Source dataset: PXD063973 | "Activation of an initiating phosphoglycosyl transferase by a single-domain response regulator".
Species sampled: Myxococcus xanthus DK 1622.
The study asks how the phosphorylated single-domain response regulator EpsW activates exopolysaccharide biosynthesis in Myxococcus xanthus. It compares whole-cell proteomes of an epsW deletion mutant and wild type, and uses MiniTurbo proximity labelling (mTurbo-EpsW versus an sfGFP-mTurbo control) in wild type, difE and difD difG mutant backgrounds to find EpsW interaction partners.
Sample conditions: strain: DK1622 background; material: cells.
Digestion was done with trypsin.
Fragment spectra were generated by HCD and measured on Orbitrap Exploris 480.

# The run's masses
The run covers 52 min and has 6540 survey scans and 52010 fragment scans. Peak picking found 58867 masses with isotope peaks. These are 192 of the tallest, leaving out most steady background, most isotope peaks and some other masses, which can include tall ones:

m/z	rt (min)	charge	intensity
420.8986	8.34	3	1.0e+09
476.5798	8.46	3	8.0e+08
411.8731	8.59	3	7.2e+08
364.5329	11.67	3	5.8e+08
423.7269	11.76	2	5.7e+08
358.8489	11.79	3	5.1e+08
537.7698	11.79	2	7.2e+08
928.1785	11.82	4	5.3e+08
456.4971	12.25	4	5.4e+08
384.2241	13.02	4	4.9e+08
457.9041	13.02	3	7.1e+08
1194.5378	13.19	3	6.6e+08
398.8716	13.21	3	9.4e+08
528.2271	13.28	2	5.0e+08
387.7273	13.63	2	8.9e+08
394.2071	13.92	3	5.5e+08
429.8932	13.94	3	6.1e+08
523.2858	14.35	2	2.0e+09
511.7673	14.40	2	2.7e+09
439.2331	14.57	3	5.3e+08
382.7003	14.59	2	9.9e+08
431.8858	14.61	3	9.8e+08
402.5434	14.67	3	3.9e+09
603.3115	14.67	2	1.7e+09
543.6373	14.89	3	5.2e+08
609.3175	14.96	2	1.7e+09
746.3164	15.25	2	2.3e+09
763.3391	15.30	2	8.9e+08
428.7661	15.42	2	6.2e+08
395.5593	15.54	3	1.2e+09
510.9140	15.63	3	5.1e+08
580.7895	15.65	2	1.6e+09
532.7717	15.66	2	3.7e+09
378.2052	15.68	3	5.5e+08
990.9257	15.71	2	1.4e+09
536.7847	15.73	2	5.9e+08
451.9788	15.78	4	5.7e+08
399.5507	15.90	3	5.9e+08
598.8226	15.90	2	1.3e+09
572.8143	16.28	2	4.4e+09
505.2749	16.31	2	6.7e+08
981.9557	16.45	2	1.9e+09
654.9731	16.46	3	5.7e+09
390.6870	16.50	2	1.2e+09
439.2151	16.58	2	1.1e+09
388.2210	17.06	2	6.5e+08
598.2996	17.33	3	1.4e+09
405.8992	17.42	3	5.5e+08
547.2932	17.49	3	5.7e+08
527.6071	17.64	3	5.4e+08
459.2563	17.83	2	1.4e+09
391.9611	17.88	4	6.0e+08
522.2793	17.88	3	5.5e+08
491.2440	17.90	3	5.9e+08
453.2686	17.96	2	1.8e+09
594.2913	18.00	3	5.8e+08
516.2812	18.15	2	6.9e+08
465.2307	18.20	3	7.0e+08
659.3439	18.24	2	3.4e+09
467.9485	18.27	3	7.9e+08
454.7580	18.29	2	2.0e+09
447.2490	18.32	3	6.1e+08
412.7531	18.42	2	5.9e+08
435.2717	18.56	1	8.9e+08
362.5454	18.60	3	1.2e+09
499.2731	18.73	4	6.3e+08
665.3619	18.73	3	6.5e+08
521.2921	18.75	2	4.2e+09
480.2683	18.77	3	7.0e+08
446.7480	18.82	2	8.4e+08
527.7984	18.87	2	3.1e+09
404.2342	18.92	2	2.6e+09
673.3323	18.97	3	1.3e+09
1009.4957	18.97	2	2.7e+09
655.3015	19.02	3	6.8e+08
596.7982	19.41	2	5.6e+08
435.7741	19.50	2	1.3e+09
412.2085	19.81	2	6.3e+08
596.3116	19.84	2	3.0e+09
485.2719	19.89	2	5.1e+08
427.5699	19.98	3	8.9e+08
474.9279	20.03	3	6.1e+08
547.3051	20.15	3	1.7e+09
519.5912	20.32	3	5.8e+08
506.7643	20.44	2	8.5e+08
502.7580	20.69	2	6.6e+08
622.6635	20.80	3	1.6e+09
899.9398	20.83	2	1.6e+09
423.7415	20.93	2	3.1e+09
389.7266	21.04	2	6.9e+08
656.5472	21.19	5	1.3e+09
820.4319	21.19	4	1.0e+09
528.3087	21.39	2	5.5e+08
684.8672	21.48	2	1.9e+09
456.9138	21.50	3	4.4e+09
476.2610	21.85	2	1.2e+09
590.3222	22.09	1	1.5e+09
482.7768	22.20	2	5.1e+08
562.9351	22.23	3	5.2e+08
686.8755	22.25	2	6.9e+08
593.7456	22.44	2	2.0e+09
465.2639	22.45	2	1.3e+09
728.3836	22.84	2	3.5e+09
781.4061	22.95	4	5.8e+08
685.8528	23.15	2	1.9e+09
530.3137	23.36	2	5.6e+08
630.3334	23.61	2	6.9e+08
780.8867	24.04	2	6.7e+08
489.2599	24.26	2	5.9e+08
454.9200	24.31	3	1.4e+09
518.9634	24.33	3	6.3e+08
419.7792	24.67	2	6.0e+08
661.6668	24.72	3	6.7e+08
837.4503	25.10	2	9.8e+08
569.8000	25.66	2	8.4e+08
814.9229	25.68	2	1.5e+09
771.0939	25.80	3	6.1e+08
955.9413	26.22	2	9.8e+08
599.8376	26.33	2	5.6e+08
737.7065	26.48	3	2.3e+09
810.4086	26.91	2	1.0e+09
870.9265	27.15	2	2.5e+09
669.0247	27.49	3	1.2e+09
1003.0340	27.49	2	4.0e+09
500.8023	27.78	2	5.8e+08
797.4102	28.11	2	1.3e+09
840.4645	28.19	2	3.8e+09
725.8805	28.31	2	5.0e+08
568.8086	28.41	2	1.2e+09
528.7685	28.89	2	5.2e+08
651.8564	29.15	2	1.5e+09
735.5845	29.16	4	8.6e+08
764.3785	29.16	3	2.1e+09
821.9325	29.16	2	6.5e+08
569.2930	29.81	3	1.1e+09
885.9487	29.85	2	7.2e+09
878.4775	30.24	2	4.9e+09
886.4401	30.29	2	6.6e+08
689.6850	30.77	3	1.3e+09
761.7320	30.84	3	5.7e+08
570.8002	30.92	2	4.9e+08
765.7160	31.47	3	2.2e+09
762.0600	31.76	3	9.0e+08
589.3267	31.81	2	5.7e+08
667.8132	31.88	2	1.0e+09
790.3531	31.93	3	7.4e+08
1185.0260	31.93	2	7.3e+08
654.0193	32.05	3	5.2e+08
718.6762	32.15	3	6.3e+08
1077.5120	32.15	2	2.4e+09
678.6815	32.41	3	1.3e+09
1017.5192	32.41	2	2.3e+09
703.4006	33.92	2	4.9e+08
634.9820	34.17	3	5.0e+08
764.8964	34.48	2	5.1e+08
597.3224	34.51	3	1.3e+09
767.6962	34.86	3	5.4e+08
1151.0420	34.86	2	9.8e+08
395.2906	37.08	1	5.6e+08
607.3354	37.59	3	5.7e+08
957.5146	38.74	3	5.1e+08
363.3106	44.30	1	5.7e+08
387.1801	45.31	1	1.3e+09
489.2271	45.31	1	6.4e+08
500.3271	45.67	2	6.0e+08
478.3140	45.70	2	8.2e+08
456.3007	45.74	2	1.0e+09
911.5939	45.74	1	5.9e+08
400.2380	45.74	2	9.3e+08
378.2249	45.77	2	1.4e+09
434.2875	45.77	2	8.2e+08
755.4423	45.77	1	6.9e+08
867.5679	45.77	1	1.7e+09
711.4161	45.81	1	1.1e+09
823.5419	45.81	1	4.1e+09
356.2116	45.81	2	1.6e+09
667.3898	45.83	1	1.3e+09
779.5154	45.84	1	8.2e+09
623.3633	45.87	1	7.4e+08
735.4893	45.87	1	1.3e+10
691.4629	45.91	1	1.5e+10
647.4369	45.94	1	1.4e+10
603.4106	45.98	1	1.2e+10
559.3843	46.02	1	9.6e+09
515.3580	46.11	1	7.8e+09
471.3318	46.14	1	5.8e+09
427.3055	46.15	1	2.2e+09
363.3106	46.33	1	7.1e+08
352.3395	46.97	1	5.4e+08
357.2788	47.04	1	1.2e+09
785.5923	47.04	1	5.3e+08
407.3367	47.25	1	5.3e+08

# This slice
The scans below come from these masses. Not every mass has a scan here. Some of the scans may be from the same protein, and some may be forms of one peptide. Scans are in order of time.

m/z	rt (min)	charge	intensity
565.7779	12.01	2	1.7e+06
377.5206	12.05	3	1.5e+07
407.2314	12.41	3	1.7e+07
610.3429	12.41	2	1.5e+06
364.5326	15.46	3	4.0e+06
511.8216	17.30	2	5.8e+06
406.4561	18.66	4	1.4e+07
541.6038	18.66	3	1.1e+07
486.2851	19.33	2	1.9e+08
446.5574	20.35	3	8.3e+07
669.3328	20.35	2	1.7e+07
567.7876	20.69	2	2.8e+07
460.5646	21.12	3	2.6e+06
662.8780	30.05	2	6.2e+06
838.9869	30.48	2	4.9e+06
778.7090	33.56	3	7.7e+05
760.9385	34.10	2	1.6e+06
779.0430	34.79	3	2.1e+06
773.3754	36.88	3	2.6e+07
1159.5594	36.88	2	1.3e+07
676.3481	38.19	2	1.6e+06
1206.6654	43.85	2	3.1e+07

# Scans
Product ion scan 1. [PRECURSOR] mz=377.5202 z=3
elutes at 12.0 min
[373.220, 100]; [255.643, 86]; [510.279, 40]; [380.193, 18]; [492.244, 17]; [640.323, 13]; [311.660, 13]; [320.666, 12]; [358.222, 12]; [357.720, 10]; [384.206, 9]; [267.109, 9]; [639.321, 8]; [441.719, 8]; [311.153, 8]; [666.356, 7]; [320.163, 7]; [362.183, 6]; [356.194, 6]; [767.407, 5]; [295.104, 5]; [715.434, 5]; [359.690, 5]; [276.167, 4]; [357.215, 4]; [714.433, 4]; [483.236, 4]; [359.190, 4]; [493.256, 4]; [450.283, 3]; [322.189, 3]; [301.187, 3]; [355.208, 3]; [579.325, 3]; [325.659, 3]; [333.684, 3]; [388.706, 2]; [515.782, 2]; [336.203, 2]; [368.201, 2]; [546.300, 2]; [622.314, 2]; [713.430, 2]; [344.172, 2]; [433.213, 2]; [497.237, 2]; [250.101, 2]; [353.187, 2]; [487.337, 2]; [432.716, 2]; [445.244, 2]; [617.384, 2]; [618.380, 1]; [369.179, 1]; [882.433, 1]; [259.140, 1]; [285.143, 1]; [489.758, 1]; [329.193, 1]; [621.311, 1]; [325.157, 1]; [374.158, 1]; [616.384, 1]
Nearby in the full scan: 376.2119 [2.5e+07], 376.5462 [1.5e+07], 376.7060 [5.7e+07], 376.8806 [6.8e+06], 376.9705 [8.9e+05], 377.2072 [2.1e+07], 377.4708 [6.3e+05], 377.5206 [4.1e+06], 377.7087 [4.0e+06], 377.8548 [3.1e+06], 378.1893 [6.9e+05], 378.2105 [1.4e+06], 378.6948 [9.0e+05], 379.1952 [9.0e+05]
Suggested sequence: FTDTSEKFR (0.90)
From: ATP-dependent zinc metalloprotease FtsH (ftsH, Q1D491)
Fragment assignments: y2 at 322.189, y3 at 450.283, y4 at 579.325, y5 at 666.356, y5²⁺ at 333.684, y6 at 767.407, y6²⁺ at 384.206, y7 at 882.433, y7²⁺ at 441.719, y8²⁺ at 492.244, y7-H2O²⁺ at 432.716, y8-H2O²⁺ at 483.236

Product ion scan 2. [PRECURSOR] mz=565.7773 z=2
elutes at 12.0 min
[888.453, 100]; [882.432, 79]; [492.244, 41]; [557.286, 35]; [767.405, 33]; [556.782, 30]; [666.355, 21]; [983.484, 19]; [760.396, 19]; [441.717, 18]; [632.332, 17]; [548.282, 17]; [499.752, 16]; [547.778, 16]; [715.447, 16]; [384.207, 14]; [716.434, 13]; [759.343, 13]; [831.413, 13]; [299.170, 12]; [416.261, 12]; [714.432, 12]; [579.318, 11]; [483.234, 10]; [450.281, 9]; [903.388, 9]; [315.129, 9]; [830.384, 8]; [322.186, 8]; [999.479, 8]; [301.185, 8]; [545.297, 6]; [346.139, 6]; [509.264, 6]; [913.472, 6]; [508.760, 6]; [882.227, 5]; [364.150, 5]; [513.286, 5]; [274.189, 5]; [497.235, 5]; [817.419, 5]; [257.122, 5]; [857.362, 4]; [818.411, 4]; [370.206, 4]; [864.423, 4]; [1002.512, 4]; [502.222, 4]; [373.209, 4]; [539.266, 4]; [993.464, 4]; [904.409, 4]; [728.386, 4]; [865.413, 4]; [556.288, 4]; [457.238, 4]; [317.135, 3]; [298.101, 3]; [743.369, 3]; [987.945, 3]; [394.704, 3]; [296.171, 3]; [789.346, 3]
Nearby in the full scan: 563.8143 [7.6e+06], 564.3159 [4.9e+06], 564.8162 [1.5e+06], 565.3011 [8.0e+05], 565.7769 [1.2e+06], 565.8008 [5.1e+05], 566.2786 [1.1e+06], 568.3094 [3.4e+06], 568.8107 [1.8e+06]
Same neutral mass as scan 1, in a different charge state and at about the same time. Shared peaks include scan 1's y3, y4, y5, y6, y6²⁺, y7, y7²⁺ and y8²⁺.
Suggested sequence: FTDTSEKFR (0.99)
From: ATP-dependent zinc metalloprotease FtsH (ftsH, Q1D491)
Fragment assignments: y2 at 322.186, y3 at 450.281, y4 at 579.318, y5 at 666.355, y6 at 767.405, y6²⁺ at 384.207, y7 at 882.432, y7²⁺ at 441.717, y8 at 983.484, y8²⁺ at 492.244, b3 at 364.150, y7-H2O at 864.423, y7-NH3 at 865.413, y8-H2O²⁺ at 483.234, b3-H2O at 346.139
Likely interfering peptide: LQGAQSEGLAR, 2+, precursor 565.30. Ions: b3 at 299.170, b4 at 370.206, y4 at 416.261, y6 at 632.332, y7 at 760.396, y9 at 888.453

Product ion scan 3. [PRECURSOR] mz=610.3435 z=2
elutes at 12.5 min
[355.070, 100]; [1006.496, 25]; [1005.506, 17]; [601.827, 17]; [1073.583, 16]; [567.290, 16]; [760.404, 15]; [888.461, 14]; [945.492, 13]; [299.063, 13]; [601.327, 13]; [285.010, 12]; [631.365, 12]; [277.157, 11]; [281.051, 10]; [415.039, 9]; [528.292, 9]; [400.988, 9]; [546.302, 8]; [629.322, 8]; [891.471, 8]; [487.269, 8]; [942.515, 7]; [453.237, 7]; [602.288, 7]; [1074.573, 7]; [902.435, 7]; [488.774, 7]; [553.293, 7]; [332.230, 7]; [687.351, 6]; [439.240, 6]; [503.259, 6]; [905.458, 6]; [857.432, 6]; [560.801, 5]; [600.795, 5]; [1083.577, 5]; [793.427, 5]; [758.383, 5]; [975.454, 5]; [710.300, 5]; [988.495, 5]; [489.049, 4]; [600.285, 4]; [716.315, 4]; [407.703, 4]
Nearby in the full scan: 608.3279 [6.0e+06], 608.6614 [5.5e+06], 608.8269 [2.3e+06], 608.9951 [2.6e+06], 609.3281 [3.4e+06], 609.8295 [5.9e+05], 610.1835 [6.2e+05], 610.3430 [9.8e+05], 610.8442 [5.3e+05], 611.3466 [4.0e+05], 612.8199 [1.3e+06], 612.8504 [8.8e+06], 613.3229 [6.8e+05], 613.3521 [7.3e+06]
Suggested sequence: VRDLFEQGKK (0.99)
From: ATP-dependent zinc metalloprotease FtsH (ftsH, Q1D491)
Fragment assignments: y3 at 332.230, y9²⁺ at 560.801, b5 at 631.365, b6 at 760.404, b7 at 888.461, b8 at 945.492, b9 at 1073.583, b9-H2O²⁺ at 528.292, precursor-NH3²⁺ at 601.827

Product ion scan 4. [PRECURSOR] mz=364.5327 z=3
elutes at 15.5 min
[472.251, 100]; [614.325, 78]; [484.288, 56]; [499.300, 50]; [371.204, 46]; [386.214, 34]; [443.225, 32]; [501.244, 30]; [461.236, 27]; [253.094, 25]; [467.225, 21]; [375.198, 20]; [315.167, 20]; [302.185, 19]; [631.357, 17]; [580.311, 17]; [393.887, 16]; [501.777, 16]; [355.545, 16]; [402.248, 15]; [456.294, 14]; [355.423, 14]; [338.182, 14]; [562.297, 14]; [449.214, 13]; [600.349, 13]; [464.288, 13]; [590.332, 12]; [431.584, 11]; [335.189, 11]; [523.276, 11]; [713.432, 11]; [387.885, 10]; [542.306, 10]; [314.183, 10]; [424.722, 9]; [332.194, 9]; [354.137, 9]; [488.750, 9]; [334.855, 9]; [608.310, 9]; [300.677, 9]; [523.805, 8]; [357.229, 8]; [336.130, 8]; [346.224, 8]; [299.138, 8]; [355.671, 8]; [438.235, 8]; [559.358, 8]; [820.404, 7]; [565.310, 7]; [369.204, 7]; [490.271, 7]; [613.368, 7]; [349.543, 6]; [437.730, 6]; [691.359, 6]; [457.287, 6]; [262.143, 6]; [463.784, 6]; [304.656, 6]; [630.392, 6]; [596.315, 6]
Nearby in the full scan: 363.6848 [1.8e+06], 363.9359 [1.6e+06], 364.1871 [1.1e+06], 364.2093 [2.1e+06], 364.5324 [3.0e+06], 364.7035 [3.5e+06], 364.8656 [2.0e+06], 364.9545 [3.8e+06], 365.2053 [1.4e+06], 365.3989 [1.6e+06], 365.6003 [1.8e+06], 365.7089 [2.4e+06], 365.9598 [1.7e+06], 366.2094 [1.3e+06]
Suggested sequence: VRDLFEQGK (0.99)
From: ATP-dependent zinc metalloprotease FtsH (ftsH, Q1D491)
Fragment assignments: y3 at 332.194, y4 at 461.236, y5 at 608.310, y5²⁺ at 304.656, b3 at 371.204, b4 at 484.288, b5 at 631.357, y3-H2O at 314.183, y3-NH3 at 315.167, y4-H2O at 443.225, b5-NH3 at 614.325, a4 at 456.294

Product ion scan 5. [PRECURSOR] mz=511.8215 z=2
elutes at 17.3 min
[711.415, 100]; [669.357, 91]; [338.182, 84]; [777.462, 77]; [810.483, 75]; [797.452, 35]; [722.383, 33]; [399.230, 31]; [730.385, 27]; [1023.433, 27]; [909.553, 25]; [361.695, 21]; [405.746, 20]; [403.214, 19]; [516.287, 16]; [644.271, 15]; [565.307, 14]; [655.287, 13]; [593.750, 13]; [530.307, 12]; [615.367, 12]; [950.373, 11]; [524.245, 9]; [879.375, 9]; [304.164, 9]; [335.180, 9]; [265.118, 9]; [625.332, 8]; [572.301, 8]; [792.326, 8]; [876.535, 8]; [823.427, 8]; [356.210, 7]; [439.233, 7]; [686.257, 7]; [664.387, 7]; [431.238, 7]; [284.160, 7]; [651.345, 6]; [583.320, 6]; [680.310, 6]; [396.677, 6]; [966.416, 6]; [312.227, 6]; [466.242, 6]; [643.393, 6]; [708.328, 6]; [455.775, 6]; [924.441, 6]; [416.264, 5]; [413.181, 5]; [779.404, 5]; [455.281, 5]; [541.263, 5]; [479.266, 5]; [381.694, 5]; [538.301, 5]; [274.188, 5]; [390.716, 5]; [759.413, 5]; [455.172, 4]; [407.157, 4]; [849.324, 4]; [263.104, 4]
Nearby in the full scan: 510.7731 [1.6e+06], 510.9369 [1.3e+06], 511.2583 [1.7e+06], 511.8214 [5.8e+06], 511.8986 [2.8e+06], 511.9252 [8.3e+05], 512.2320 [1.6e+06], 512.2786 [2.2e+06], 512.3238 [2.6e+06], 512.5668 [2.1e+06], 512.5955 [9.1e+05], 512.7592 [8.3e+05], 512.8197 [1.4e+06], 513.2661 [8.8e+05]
Suggested sequence: IVVPRPDVK (0.99)
From: ATP-dependent zinc metalloprotease FtsH (ftsH, Q1D491)
Fragment assignments: y6 at 711.415, y6²⁺ at 356.210, y7 at 810.483, y7²⁺ at 405.746, y8 at 909.553, y8²⁺ at 455.281, b3 at 312.227, b7 at 777.462, b8 at 876.535, b5-H2O²⁺ at 274.188, internal PRPD at 466.242, internal PRPDV at 565.307
Likely interfering peptide: FVTYGSSHMADYR, 3+, precursor 511.90. Ions: y2 at 338.182, y4 at 524.245, y5 at 655.287, y7 at 879.375, y8 at 966.416, y9 at 1023.433

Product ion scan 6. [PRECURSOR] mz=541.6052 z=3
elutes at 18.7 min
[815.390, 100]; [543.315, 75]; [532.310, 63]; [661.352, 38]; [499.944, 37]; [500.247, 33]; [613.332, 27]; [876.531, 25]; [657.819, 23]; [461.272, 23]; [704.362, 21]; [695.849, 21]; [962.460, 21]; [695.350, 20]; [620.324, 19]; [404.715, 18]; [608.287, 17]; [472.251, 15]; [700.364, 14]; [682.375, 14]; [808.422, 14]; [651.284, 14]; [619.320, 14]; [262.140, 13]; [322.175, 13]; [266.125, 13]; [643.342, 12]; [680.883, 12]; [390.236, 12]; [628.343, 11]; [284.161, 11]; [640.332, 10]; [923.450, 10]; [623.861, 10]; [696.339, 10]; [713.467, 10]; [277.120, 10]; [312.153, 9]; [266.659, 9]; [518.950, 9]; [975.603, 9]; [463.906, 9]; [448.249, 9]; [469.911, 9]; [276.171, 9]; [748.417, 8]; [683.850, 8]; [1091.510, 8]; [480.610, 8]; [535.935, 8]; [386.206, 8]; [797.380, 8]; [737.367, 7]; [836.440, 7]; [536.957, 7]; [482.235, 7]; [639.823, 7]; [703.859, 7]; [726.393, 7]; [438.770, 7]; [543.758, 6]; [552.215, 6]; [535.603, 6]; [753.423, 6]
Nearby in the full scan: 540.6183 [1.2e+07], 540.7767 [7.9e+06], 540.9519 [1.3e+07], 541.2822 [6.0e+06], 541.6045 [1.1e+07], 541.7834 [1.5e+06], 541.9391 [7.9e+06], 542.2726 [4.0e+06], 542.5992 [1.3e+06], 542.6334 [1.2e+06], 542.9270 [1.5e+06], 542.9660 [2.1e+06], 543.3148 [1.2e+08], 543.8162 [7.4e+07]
Suggested sequence: ERVDLSDFEAAKDK (0.99)
From: ATP-dependent zinc metalloprotease FtsH (ftsH, Q1D491)
Fragment assignments: y2 at 262.140, y3 at 390.236, y4 at 461.272, y5 at 532.310, y5²⁺ at 266.659, y6 at 661.352, y7 at 808.422, y7²⁺ at 404.715, y8 at 923.450, b4 at 500.247, b5 at 613.332, b6 at 700.364, b7 at 815.390, b8 at 962.460, b9 at 1091.510, y6-H2O at 643.342, y6-H2O²⁺ at 322.175, b4-H2O at 482.235, b7-H2O at 797.380, b11-H2O²⁺ at 608.287, a4 at 472.251, precursor-H2O³⁺ at 535.603, precursor-NH3³⁺ at 535.935, internal FE at 277.120, internal AAKD at 386.206

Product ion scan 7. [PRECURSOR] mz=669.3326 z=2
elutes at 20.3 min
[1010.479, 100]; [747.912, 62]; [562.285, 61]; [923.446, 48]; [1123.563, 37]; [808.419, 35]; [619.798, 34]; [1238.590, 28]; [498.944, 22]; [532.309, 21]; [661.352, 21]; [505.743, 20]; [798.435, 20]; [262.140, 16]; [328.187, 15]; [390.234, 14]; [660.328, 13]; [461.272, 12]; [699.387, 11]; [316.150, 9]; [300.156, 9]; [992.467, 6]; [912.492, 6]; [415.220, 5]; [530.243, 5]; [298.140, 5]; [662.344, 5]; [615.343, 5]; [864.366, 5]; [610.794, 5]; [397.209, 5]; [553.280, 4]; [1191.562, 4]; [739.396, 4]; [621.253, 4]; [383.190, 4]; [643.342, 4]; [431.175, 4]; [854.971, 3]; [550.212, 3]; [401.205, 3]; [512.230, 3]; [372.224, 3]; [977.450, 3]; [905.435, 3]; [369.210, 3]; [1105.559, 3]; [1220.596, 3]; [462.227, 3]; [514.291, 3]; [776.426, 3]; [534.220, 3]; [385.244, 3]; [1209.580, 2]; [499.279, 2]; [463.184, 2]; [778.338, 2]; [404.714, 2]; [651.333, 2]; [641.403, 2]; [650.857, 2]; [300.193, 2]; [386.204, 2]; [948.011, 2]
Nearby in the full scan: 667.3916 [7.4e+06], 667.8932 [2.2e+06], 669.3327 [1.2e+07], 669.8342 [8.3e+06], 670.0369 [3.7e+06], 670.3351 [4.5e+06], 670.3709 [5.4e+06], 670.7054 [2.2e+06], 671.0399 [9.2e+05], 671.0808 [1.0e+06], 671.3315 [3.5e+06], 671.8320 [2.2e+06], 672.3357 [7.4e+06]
Compared with scan 6, this peptide measures about 285.14 Da lighter. Recurring here: that scan's y2, y3, y4, y5, y6, y7, y7²⁺ and y8. Moved by the same mass: scan 6's b5 to 328.187 (b3 here), b6 to 415.220 (b4 here), b7 to 530.243 (b5 here).
Suggested sequence: VDLSDFEAAKDK (0.99)
From: ATP-dependent zinc metalloprotease FtsH (ftsH, Q1D491)
Fragment assignments: y2 at 262.140, y3 at 390.234, y4 at 461.272, y5 at 532.309, y6 at 661.352, y7 at 808.419, y7²⁺ at 404.714, y8 at 923.446, y8²⁺ at 462.227, y9 at 1010.479, y9²⁺ at 505.743, y10 at 1123.563, y10²⁺ at 562.285, y11 at 1238.590, y11²⁺ at 619.798, b3 at 328.187, b4 at 415.220, b5 at 530.243, b11 at 1191.562, y3-H2O at 372.224, y6-H2O at 643.342, y8-H2O at 905.435, y9-H2O at 992.467, y10-H2O at 1105.559, y10-H2O²⁺ at 553.280, y11-H2O²⁺ at 610.794, b4-H2O at 397.209, b5-H2O at 512.230, a3 at 300.193, precursor-H2O²⁺ at 660.328, internal DLS-H2O at 298.140, internal DLS at 316.150, internal AAKD at 386.204, internal DLSD at 431.175, internal DFEA at 463.184

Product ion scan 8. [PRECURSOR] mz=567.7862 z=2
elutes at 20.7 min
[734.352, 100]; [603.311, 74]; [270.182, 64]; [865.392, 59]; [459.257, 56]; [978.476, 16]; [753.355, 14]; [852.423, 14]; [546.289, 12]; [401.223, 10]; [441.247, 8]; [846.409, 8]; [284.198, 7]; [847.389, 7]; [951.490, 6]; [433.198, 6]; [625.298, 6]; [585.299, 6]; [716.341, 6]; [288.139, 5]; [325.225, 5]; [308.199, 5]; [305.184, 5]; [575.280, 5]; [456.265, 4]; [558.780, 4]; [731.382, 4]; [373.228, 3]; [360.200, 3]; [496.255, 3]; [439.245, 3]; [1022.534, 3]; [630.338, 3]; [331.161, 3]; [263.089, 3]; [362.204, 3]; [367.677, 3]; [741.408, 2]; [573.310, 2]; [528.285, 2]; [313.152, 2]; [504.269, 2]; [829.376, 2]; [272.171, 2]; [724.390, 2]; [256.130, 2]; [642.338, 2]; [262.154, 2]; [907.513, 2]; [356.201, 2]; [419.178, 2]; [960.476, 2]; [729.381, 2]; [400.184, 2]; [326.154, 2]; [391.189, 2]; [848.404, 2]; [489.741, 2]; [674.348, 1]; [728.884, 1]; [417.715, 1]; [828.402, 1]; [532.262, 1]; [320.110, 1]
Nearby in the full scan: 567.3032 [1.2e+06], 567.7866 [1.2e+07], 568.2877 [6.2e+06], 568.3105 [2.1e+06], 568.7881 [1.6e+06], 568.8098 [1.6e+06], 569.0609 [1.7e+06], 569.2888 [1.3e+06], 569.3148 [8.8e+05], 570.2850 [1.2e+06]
Suggested sequence: GVLMMGSPGTGK (0.99)
From: ATP-dependent zinc metalloprotease FtsH (ftsH, Q1D491)
Fragment assignments: y3 at 305.184, y4 at 362.204, y5 at 459.257, y6 at 546.289, y7 at 603.311, y8 at 734.352, y8²⁺ at 367.677, y9 at 865.392, y9²⁺ at 433.198, y10 at 978.476, y10²⁺ at 489.741, b3 at 270.182, b4 at 401.223, b5 at 532.262, y5-H2O at 441.247, y7-H2O at 585.299, y8-H2O at 716.341, y9-H2O at 847.389, a4 at 373.228, a5 at 504.269, precursor-H2O²⁺ at 558.780, internal PGT at 256.130, internal MM at 263.089, internal PGTG at 313.152, internal MMG at 320.110
Likely interfering peptide: WKNVNVLDTGNVANR, 3+, precursor 567.30. Ions: y3 at 360.200, y5 at 573.310, y6 at 630.338, b5 at 642.338, y7 at 731.382, b6 at 741.408, y8 at 846.409

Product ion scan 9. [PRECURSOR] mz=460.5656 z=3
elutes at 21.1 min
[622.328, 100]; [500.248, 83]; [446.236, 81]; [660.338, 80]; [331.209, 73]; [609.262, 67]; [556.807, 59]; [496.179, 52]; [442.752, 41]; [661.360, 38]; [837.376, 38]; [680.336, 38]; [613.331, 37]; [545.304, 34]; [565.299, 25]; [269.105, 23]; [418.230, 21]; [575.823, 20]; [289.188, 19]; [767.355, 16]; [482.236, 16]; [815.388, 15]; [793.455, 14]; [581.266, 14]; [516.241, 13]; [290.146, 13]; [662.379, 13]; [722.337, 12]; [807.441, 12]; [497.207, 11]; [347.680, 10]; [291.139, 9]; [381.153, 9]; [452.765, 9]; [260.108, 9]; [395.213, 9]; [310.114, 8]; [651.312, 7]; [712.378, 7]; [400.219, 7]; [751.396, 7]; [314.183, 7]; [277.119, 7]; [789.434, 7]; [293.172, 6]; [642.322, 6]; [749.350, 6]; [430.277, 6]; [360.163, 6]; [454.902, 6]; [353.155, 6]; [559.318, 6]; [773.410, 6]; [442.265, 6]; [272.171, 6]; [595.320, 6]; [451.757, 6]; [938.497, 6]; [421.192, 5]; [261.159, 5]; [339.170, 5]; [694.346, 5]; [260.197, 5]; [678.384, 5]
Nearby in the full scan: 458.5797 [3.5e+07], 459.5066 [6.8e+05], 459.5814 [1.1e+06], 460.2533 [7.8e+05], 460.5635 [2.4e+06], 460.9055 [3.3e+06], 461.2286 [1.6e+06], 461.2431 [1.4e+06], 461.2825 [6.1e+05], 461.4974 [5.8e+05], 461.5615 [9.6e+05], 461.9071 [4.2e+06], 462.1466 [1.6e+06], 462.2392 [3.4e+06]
Relative to scan 6, the neutral mass is about 243.12 Da lighter. Recurring here: scan 6's b4, b5 and b7. Shifted by that mass: scan 6's y5 to 289.188 (y3 here), y6 to 418.230 (y4 here), y7 to 565.299 (y5 here).
Suggested sequence: ERVDLSDFEAAK (0.99)
From: ATP-dependent zinc metalloprotease FtsH (ftsH, Q1D491)
Fragment assignments: y3 at 289.188, y4 at 418.230, y5 at 565.299, y7 at 767.355, b4 at 500.248, b5 at 613.331, b7 at 815.388, y4-H2O at 400.219, y7-H2O at 749.350, b4-H2O at 482.236, b5-H2O at 595.320

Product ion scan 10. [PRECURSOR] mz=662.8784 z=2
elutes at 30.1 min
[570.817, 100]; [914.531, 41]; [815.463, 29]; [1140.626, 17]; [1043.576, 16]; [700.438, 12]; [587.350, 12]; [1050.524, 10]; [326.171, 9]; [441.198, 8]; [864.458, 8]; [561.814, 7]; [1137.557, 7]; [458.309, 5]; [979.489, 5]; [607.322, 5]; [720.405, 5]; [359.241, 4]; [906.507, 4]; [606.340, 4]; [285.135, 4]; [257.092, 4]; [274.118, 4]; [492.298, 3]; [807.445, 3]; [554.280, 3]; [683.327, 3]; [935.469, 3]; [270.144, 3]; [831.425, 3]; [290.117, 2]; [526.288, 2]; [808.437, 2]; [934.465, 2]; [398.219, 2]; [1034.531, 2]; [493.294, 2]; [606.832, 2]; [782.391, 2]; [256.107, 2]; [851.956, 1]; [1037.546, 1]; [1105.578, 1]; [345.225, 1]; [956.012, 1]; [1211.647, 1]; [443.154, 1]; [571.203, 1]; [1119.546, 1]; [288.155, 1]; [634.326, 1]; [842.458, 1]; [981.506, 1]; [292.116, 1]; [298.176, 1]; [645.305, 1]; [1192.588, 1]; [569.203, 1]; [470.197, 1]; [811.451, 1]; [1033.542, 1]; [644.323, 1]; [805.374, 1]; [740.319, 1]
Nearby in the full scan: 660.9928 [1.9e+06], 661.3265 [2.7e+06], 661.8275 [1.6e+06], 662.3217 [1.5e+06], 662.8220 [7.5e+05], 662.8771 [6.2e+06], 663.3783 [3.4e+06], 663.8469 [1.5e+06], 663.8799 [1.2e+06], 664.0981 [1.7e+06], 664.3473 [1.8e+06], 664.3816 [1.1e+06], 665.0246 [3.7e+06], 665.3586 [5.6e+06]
Suggested sequence: LAPEVDLEVIAR (0.99)
From: ATP-dependent zinc metalloprotease FtsH (ftsH, Q1D491)
Fragment assignments: y3 at 359.241, y4 at 458.309, y5 at 587.350, y6 at 700.438, y7 at 815.463, y8 at 914.531, y9 at 1043.576, y10 at 1140.626, y10²⁺ at 570.817, y11²⁺ at 606.340, y10-H2O²⁺ at 561.814, internal PEV at 326.171, internal PEVD at 441.198, internal PEVDL at 554.280, internal PEVDLE at 683.327

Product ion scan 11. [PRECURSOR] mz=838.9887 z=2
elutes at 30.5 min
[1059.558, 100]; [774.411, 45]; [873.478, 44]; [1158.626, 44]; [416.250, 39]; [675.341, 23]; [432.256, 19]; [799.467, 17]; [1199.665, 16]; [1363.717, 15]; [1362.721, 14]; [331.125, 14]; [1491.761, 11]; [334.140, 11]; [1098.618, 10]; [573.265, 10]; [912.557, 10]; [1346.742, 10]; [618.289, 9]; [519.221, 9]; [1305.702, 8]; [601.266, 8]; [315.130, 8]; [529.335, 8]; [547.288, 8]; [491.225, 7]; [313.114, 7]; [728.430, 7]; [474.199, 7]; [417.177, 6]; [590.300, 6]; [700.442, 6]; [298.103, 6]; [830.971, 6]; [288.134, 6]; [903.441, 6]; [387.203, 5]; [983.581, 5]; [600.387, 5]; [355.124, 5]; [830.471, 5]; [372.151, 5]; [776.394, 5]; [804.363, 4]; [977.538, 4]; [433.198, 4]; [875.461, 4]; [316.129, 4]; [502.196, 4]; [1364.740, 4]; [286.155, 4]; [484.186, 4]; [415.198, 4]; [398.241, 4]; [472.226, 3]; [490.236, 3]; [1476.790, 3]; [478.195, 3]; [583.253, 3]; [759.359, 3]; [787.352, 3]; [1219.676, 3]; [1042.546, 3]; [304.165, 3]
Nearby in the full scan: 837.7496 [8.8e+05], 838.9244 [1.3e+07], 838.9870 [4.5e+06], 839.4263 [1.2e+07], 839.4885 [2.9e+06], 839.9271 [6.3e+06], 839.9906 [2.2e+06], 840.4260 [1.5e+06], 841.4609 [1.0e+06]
Suggested sequence: no peptide assigned
Part of the spectrum fits: NSEFTDALAQALPTAK, 2+, precursor 838.93. Ions: b3 at 331.125, y4 at 416.250, b4 at 478.195, y5 at 529.335, y7 at 728.430, y8 at 799.467, y9 at 912.557, y11 at 1098.618, y12 at 1199.665

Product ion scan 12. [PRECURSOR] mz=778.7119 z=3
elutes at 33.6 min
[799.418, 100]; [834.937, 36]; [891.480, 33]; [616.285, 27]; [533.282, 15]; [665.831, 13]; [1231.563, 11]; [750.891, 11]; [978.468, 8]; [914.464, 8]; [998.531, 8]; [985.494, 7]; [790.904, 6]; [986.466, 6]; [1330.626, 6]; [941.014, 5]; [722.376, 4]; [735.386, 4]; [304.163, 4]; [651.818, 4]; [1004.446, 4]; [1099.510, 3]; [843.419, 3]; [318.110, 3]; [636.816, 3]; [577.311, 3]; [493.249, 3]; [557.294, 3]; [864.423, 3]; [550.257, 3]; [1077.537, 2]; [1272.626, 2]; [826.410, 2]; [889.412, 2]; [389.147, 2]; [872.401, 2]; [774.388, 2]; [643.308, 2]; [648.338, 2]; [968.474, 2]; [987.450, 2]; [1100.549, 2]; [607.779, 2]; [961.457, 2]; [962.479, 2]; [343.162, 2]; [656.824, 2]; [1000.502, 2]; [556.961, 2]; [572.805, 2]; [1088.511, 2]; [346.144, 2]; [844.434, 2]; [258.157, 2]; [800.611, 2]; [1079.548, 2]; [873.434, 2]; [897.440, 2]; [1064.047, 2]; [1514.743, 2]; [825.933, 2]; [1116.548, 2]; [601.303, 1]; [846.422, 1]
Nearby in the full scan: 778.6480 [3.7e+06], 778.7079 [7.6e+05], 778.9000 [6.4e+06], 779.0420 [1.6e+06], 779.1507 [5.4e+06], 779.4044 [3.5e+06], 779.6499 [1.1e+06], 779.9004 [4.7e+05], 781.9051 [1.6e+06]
Suggested sequence: GTPGMTGADLENLVNESALM[Oxidation]AAR (0.90)
From: ATP-dependent zinc metalloprotease FtsH (ftsH, Q1D491)
Fragment assignments: y5 at 577.311, y6 at 648.338, y7 at 735.386, y8 at 864.423, y9 at 978.468, y10 at 1077.537, y21²⁺ at 1088.511, y8-H2O at 846.422, y9-CH4SO at 914.464, y9-NH3 at 961.457
Likely interfering peptide: LNDDGKTVAAMDVLAPGIGEIIGGSQREER, 4+, precursor 778.65. Ions: y2 at 304.163, b3 at 343.162, b8 at 843.419, b10 at 985.494, b12 at 1231.563, b13 at 1330.626, b15 at 1514.743

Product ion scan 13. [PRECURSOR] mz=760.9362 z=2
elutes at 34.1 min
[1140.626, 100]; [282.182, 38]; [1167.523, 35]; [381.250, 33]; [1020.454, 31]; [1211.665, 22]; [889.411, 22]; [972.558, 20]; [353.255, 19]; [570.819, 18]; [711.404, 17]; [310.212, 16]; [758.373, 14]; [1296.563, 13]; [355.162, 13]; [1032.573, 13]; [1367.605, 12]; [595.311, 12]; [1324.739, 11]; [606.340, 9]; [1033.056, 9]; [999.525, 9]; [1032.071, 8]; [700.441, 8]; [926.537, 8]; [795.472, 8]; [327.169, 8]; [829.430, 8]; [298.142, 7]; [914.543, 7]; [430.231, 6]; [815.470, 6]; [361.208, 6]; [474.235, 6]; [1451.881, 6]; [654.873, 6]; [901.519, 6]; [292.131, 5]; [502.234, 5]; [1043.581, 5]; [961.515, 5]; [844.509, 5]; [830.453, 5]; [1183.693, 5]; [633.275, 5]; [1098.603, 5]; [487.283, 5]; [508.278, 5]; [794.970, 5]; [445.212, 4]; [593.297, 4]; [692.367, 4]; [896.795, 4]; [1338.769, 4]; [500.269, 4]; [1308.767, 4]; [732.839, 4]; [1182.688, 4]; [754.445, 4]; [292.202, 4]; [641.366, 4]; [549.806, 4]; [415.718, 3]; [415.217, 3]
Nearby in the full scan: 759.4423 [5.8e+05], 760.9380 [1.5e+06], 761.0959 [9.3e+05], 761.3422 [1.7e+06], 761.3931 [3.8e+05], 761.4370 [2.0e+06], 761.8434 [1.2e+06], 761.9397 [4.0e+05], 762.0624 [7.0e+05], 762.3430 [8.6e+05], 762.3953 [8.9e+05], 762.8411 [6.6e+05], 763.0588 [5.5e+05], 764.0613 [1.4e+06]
Against scan 10, the neutral mass is about 196.12 Da heavier. Recurring here: scan 10's y6, y7, y8, y9, y10, y10²⁺ and y11²⁺.
Suggested sequence: VPLAPEVDLEVIAR (0.99)
From: ATP-dependent zinc metalloprotease FtsH (ftsH, Q1D491)
Fragment assignments: y6 at 700.441, y7 at 815.470, y8 at 914.543, y9 at 1043.581, y10 at 1140.626, y10²⁺ at 570.819, y11 at 1211.665, y11²⁺ at 606.340, y12 at 1324.739, y13²⁺ at 711.404, b3 at 310.212, b4 at 381.250, b3-H2O at 292.202, a4 at 353.255, internal PLA at 282.182, internal APE at 298.142
Likely interfering peptide: GPAEFMMYSFDVK, 2+, precursor 761.34. Ions: b4 at 355.162, y3 at 361.208, b5 at 502.234, y4 at 508.278, y5 at 595.311, b6 at 633.275, y6 at 758.373, y7 at 889.411, y8 at 1020.454, y9 at 1167.523, y10 at 1296.563, y11 at 1367.605

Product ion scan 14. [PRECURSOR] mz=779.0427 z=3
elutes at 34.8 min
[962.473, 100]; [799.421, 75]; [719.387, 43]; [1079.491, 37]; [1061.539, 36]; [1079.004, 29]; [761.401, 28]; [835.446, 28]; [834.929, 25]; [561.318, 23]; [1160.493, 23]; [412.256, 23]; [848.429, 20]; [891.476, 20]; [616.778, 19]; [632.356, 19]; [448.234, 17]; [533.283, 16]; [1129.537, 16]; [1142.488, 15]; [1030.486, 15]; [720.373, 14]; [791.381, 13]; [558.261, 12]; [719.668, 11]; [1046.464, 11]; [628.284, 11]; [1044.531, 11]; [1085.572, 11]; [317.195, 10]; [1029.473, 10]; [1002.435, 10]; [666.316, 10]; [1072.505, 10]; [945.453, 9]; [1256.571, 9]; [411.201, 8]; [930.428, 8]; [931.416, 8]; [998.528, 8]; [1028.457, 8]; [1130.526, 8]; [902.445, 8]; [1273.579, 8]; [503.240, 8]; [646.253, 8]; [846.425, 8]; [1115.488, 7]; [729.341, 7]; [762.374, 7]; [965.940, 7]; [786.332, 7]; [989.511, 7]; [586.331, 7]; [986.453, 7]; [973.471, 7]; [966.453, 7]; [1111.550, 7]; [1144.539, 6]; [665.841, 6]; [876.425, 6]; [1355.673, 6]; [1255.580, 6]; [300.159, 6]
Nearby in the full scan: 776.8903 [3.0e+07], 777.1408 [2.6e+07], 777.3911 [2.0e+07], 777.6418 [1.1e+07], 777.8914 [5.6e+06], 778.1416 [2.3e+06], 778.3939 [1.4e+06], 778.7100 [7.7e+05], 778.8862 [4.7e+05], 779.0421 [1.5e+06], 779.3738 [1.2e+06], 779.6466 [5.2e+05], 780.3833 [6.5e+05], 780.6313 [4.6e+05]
Suggested sequence: GTPGM[Oxidation]TGADLENLVNESALMAAR as its M+1 isotope (0.75); else GTP[Oxidation]GMTGADLENLVNESALMAAR as its M+1 isotope (0.15)
Too few site-determining ions to place the modification firmly.
From: ATP-dependent zinc metalloprotease FtsH (ftsH, Q1D491)
Fragment assignments, assuming the first: y3 at 317.195, y4 at 448.234, y5 at 561.318, y6 at 632.356, y7 at 719.387, y8 at 848.429, y9 at 962.473, y10 at 1061.539, b12 at 1160.493, b13 at 1273.579, y9-NH3 at 945.453, y10-NH3 at 1044.531, y22-NH3²⁺ at 1130.526, b12-H2O at 1142.488, b13-H2O at 1255.580

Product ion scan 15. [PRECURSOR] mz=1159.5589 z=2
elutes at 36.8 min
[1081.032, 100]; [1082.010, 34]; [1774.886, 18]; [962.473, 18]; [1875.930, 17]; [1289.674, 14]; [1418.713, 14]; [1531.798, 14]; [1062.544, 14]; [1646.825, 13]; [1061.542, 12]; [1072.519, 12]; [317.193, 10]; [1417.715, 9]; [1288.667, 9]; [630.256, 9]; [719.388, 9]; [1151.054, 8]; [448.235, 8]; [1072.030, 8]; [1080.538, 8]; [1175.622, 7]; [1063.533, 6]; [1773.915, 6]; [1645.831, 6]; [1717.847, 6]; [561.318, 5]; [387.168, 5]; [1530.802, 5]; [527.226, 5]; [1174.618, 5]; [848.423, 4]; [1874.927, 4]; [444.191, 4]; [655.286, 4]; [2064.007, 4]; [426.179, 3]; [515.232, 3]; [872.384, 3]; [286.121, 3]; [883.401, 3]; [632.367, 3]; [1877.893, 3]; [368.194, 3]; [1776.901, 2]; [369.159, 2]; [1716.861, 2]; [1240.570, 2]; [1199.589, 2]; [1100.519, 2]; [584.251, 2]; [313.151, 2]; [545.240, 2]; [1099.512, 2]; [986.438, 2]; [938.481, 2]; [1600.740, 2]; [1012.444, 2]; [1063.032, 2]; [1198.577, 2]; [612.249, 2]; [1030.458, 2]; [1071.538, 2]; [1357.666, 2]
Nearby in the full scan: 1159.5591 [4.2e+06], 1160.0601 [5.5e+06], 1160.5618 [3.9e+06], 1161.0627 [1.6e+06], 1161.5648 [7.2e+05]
Against scan 12, the neutral mass is about 16.01 Da lighter. Moved by the same mass: scan 12's y7 to 719.388, y8 to 848.423, y9 to 962.473, y10 to 1061.542.
Suggested sequence: GTPGMTGADLENLVNESALMAAR (0.99)
From: ATP-dependent zinc metalloprotease FtsH (ftsH, Q1D491)
Fragment assignments: y3 at 317.193, y4 at 448.235, y5 at 561.318, y7 at 719.388, y8 at 848.423, y9 at 962.473, y10 at 1061.542, y11 at 1174.618, y12 at 1288.667, y13 at 1417.715, y14 at 1530.802, y15 at 1645.831, y16 at 1716.861, y18 at 1874.927, y21²⁺ at 1080.538, b4 at 313.151, b5 at 444.191, b6 at 545.240, b11 at 1030.458, b5-H2O at 426.179, b6-H2O at 527.226, b7-H2O at 584.251, b8-H2O at 655.286, b10-H2O at 883.401, b11-H2O at 1012.444, b13-NH3 at 1240.570, precursor-NH3²⁺ at 1151.054, internal PGM at 286.121, internal TPGM at 387.168, internal PGMTGA at 515.232, y10+i at 1062.544, y12+i at 1289.674, y13+i at 1418.713

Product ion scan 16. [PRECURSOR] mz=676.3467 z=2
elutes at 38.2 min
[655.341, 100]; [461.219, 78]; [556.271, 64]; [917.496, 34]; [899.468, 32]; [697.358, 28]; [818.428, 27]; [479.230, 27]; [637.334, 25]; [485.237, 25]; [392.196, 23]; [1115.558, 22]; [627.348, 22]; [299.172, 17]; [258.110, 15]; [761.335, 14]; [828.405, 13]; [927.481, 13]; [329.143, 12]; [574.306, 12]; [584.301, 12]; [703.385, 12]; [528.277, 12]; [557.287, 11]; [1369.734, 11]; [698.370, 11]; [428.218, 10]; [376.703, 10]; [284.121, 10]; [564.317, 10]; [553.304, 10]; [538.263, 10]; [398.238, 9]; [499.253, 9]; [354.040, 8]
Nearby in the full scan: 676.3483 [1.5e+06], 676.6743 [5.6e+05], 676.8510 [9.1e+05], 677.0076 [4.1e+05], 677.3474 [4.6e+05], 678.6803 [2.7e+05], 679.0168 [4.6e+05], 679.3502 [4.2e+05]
Suggested sequence: AVAGEAGVPFFSIS (0.90)
From: ATP-dependent zinc metalloprotease FtsH (ftsH, Q1D491)
Fragment assignments: y6 at 697.358, b4 at 299.172, b5 at 428.218, b6 at 499.253, b7 at 556.271, b8 at 655.341, b10 at 899.468, b7-H2O at 538.263, b8-H2O at 637.334, b12-H2O at 1115.558, a7 at 528.277, a8 at 627.348, internal AGE at 258.110, internal PFF at 392.196, internal PFFS at 479.230

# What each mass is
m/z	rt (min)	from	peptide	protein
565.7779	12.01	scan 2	FTDTSEKFR	ftsH
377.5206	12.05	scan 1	FTDTSEKFR	ftsH
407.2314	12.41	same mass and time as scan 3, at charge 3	VRDLFEQGKK	ftsH
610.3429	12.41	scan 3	VRDLFEQGKK	ftsH
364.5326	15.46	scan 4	VRDLFEQGK	ftsH
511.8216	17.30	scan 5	IVVPRPDVK	ftsH
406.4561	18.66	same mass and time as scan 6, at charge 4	ERVDLSDFEAAKDK	ftsH
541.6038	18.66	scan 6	ERVDLSDFEAAKDK	ftsH
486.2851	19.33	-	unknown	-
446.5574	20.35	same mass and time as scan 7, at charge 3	VDLSDFEAAKDK	ftsH
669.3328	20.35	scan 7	VDLSDFEAAKDK	ftsH
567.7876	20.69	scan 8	GVLMMGSPGTGK	ftsH
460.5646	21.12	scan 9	ERVDLSDFEAAK	ftsH
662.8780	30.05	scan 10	LAPEVDLEVIAR	ftsH
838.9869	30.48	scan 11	unknown	-
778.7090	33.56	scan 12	GTPGMTGADLENLVNESALM[Oxidation]AAR	ftsH
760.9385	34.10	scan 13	VPLAPEVDLEVIAR	ftsH
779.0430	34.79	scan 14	GTPGM[Oxidation]TGADLENLVNESALMAAR as its M+1 isotope (site uncertain)	ftsH
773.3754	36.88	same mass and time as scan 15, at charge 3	GTPGMTGADLENLVNESALMAAR	ftsH
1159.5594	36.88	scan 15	GTPGMTGADLENLVNESALMAAR	ftsH
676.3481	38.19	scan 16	AVAGEAGVPFFSIS	ftsH
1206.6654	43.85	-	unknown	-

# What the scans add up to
- Scans 1, 2, 3, 4, 5, 6, 7, 8, 9, 10, 12, 13, 14, 15 and 16: 12 peptides of ATP-dependent zinc metalloprotease FtsH (ftsH, Q1D491). These scans cover residues 63-71, 190-201, 207-220, 236-245, 320-328, 341-377 and 381-394 of its 638 residues.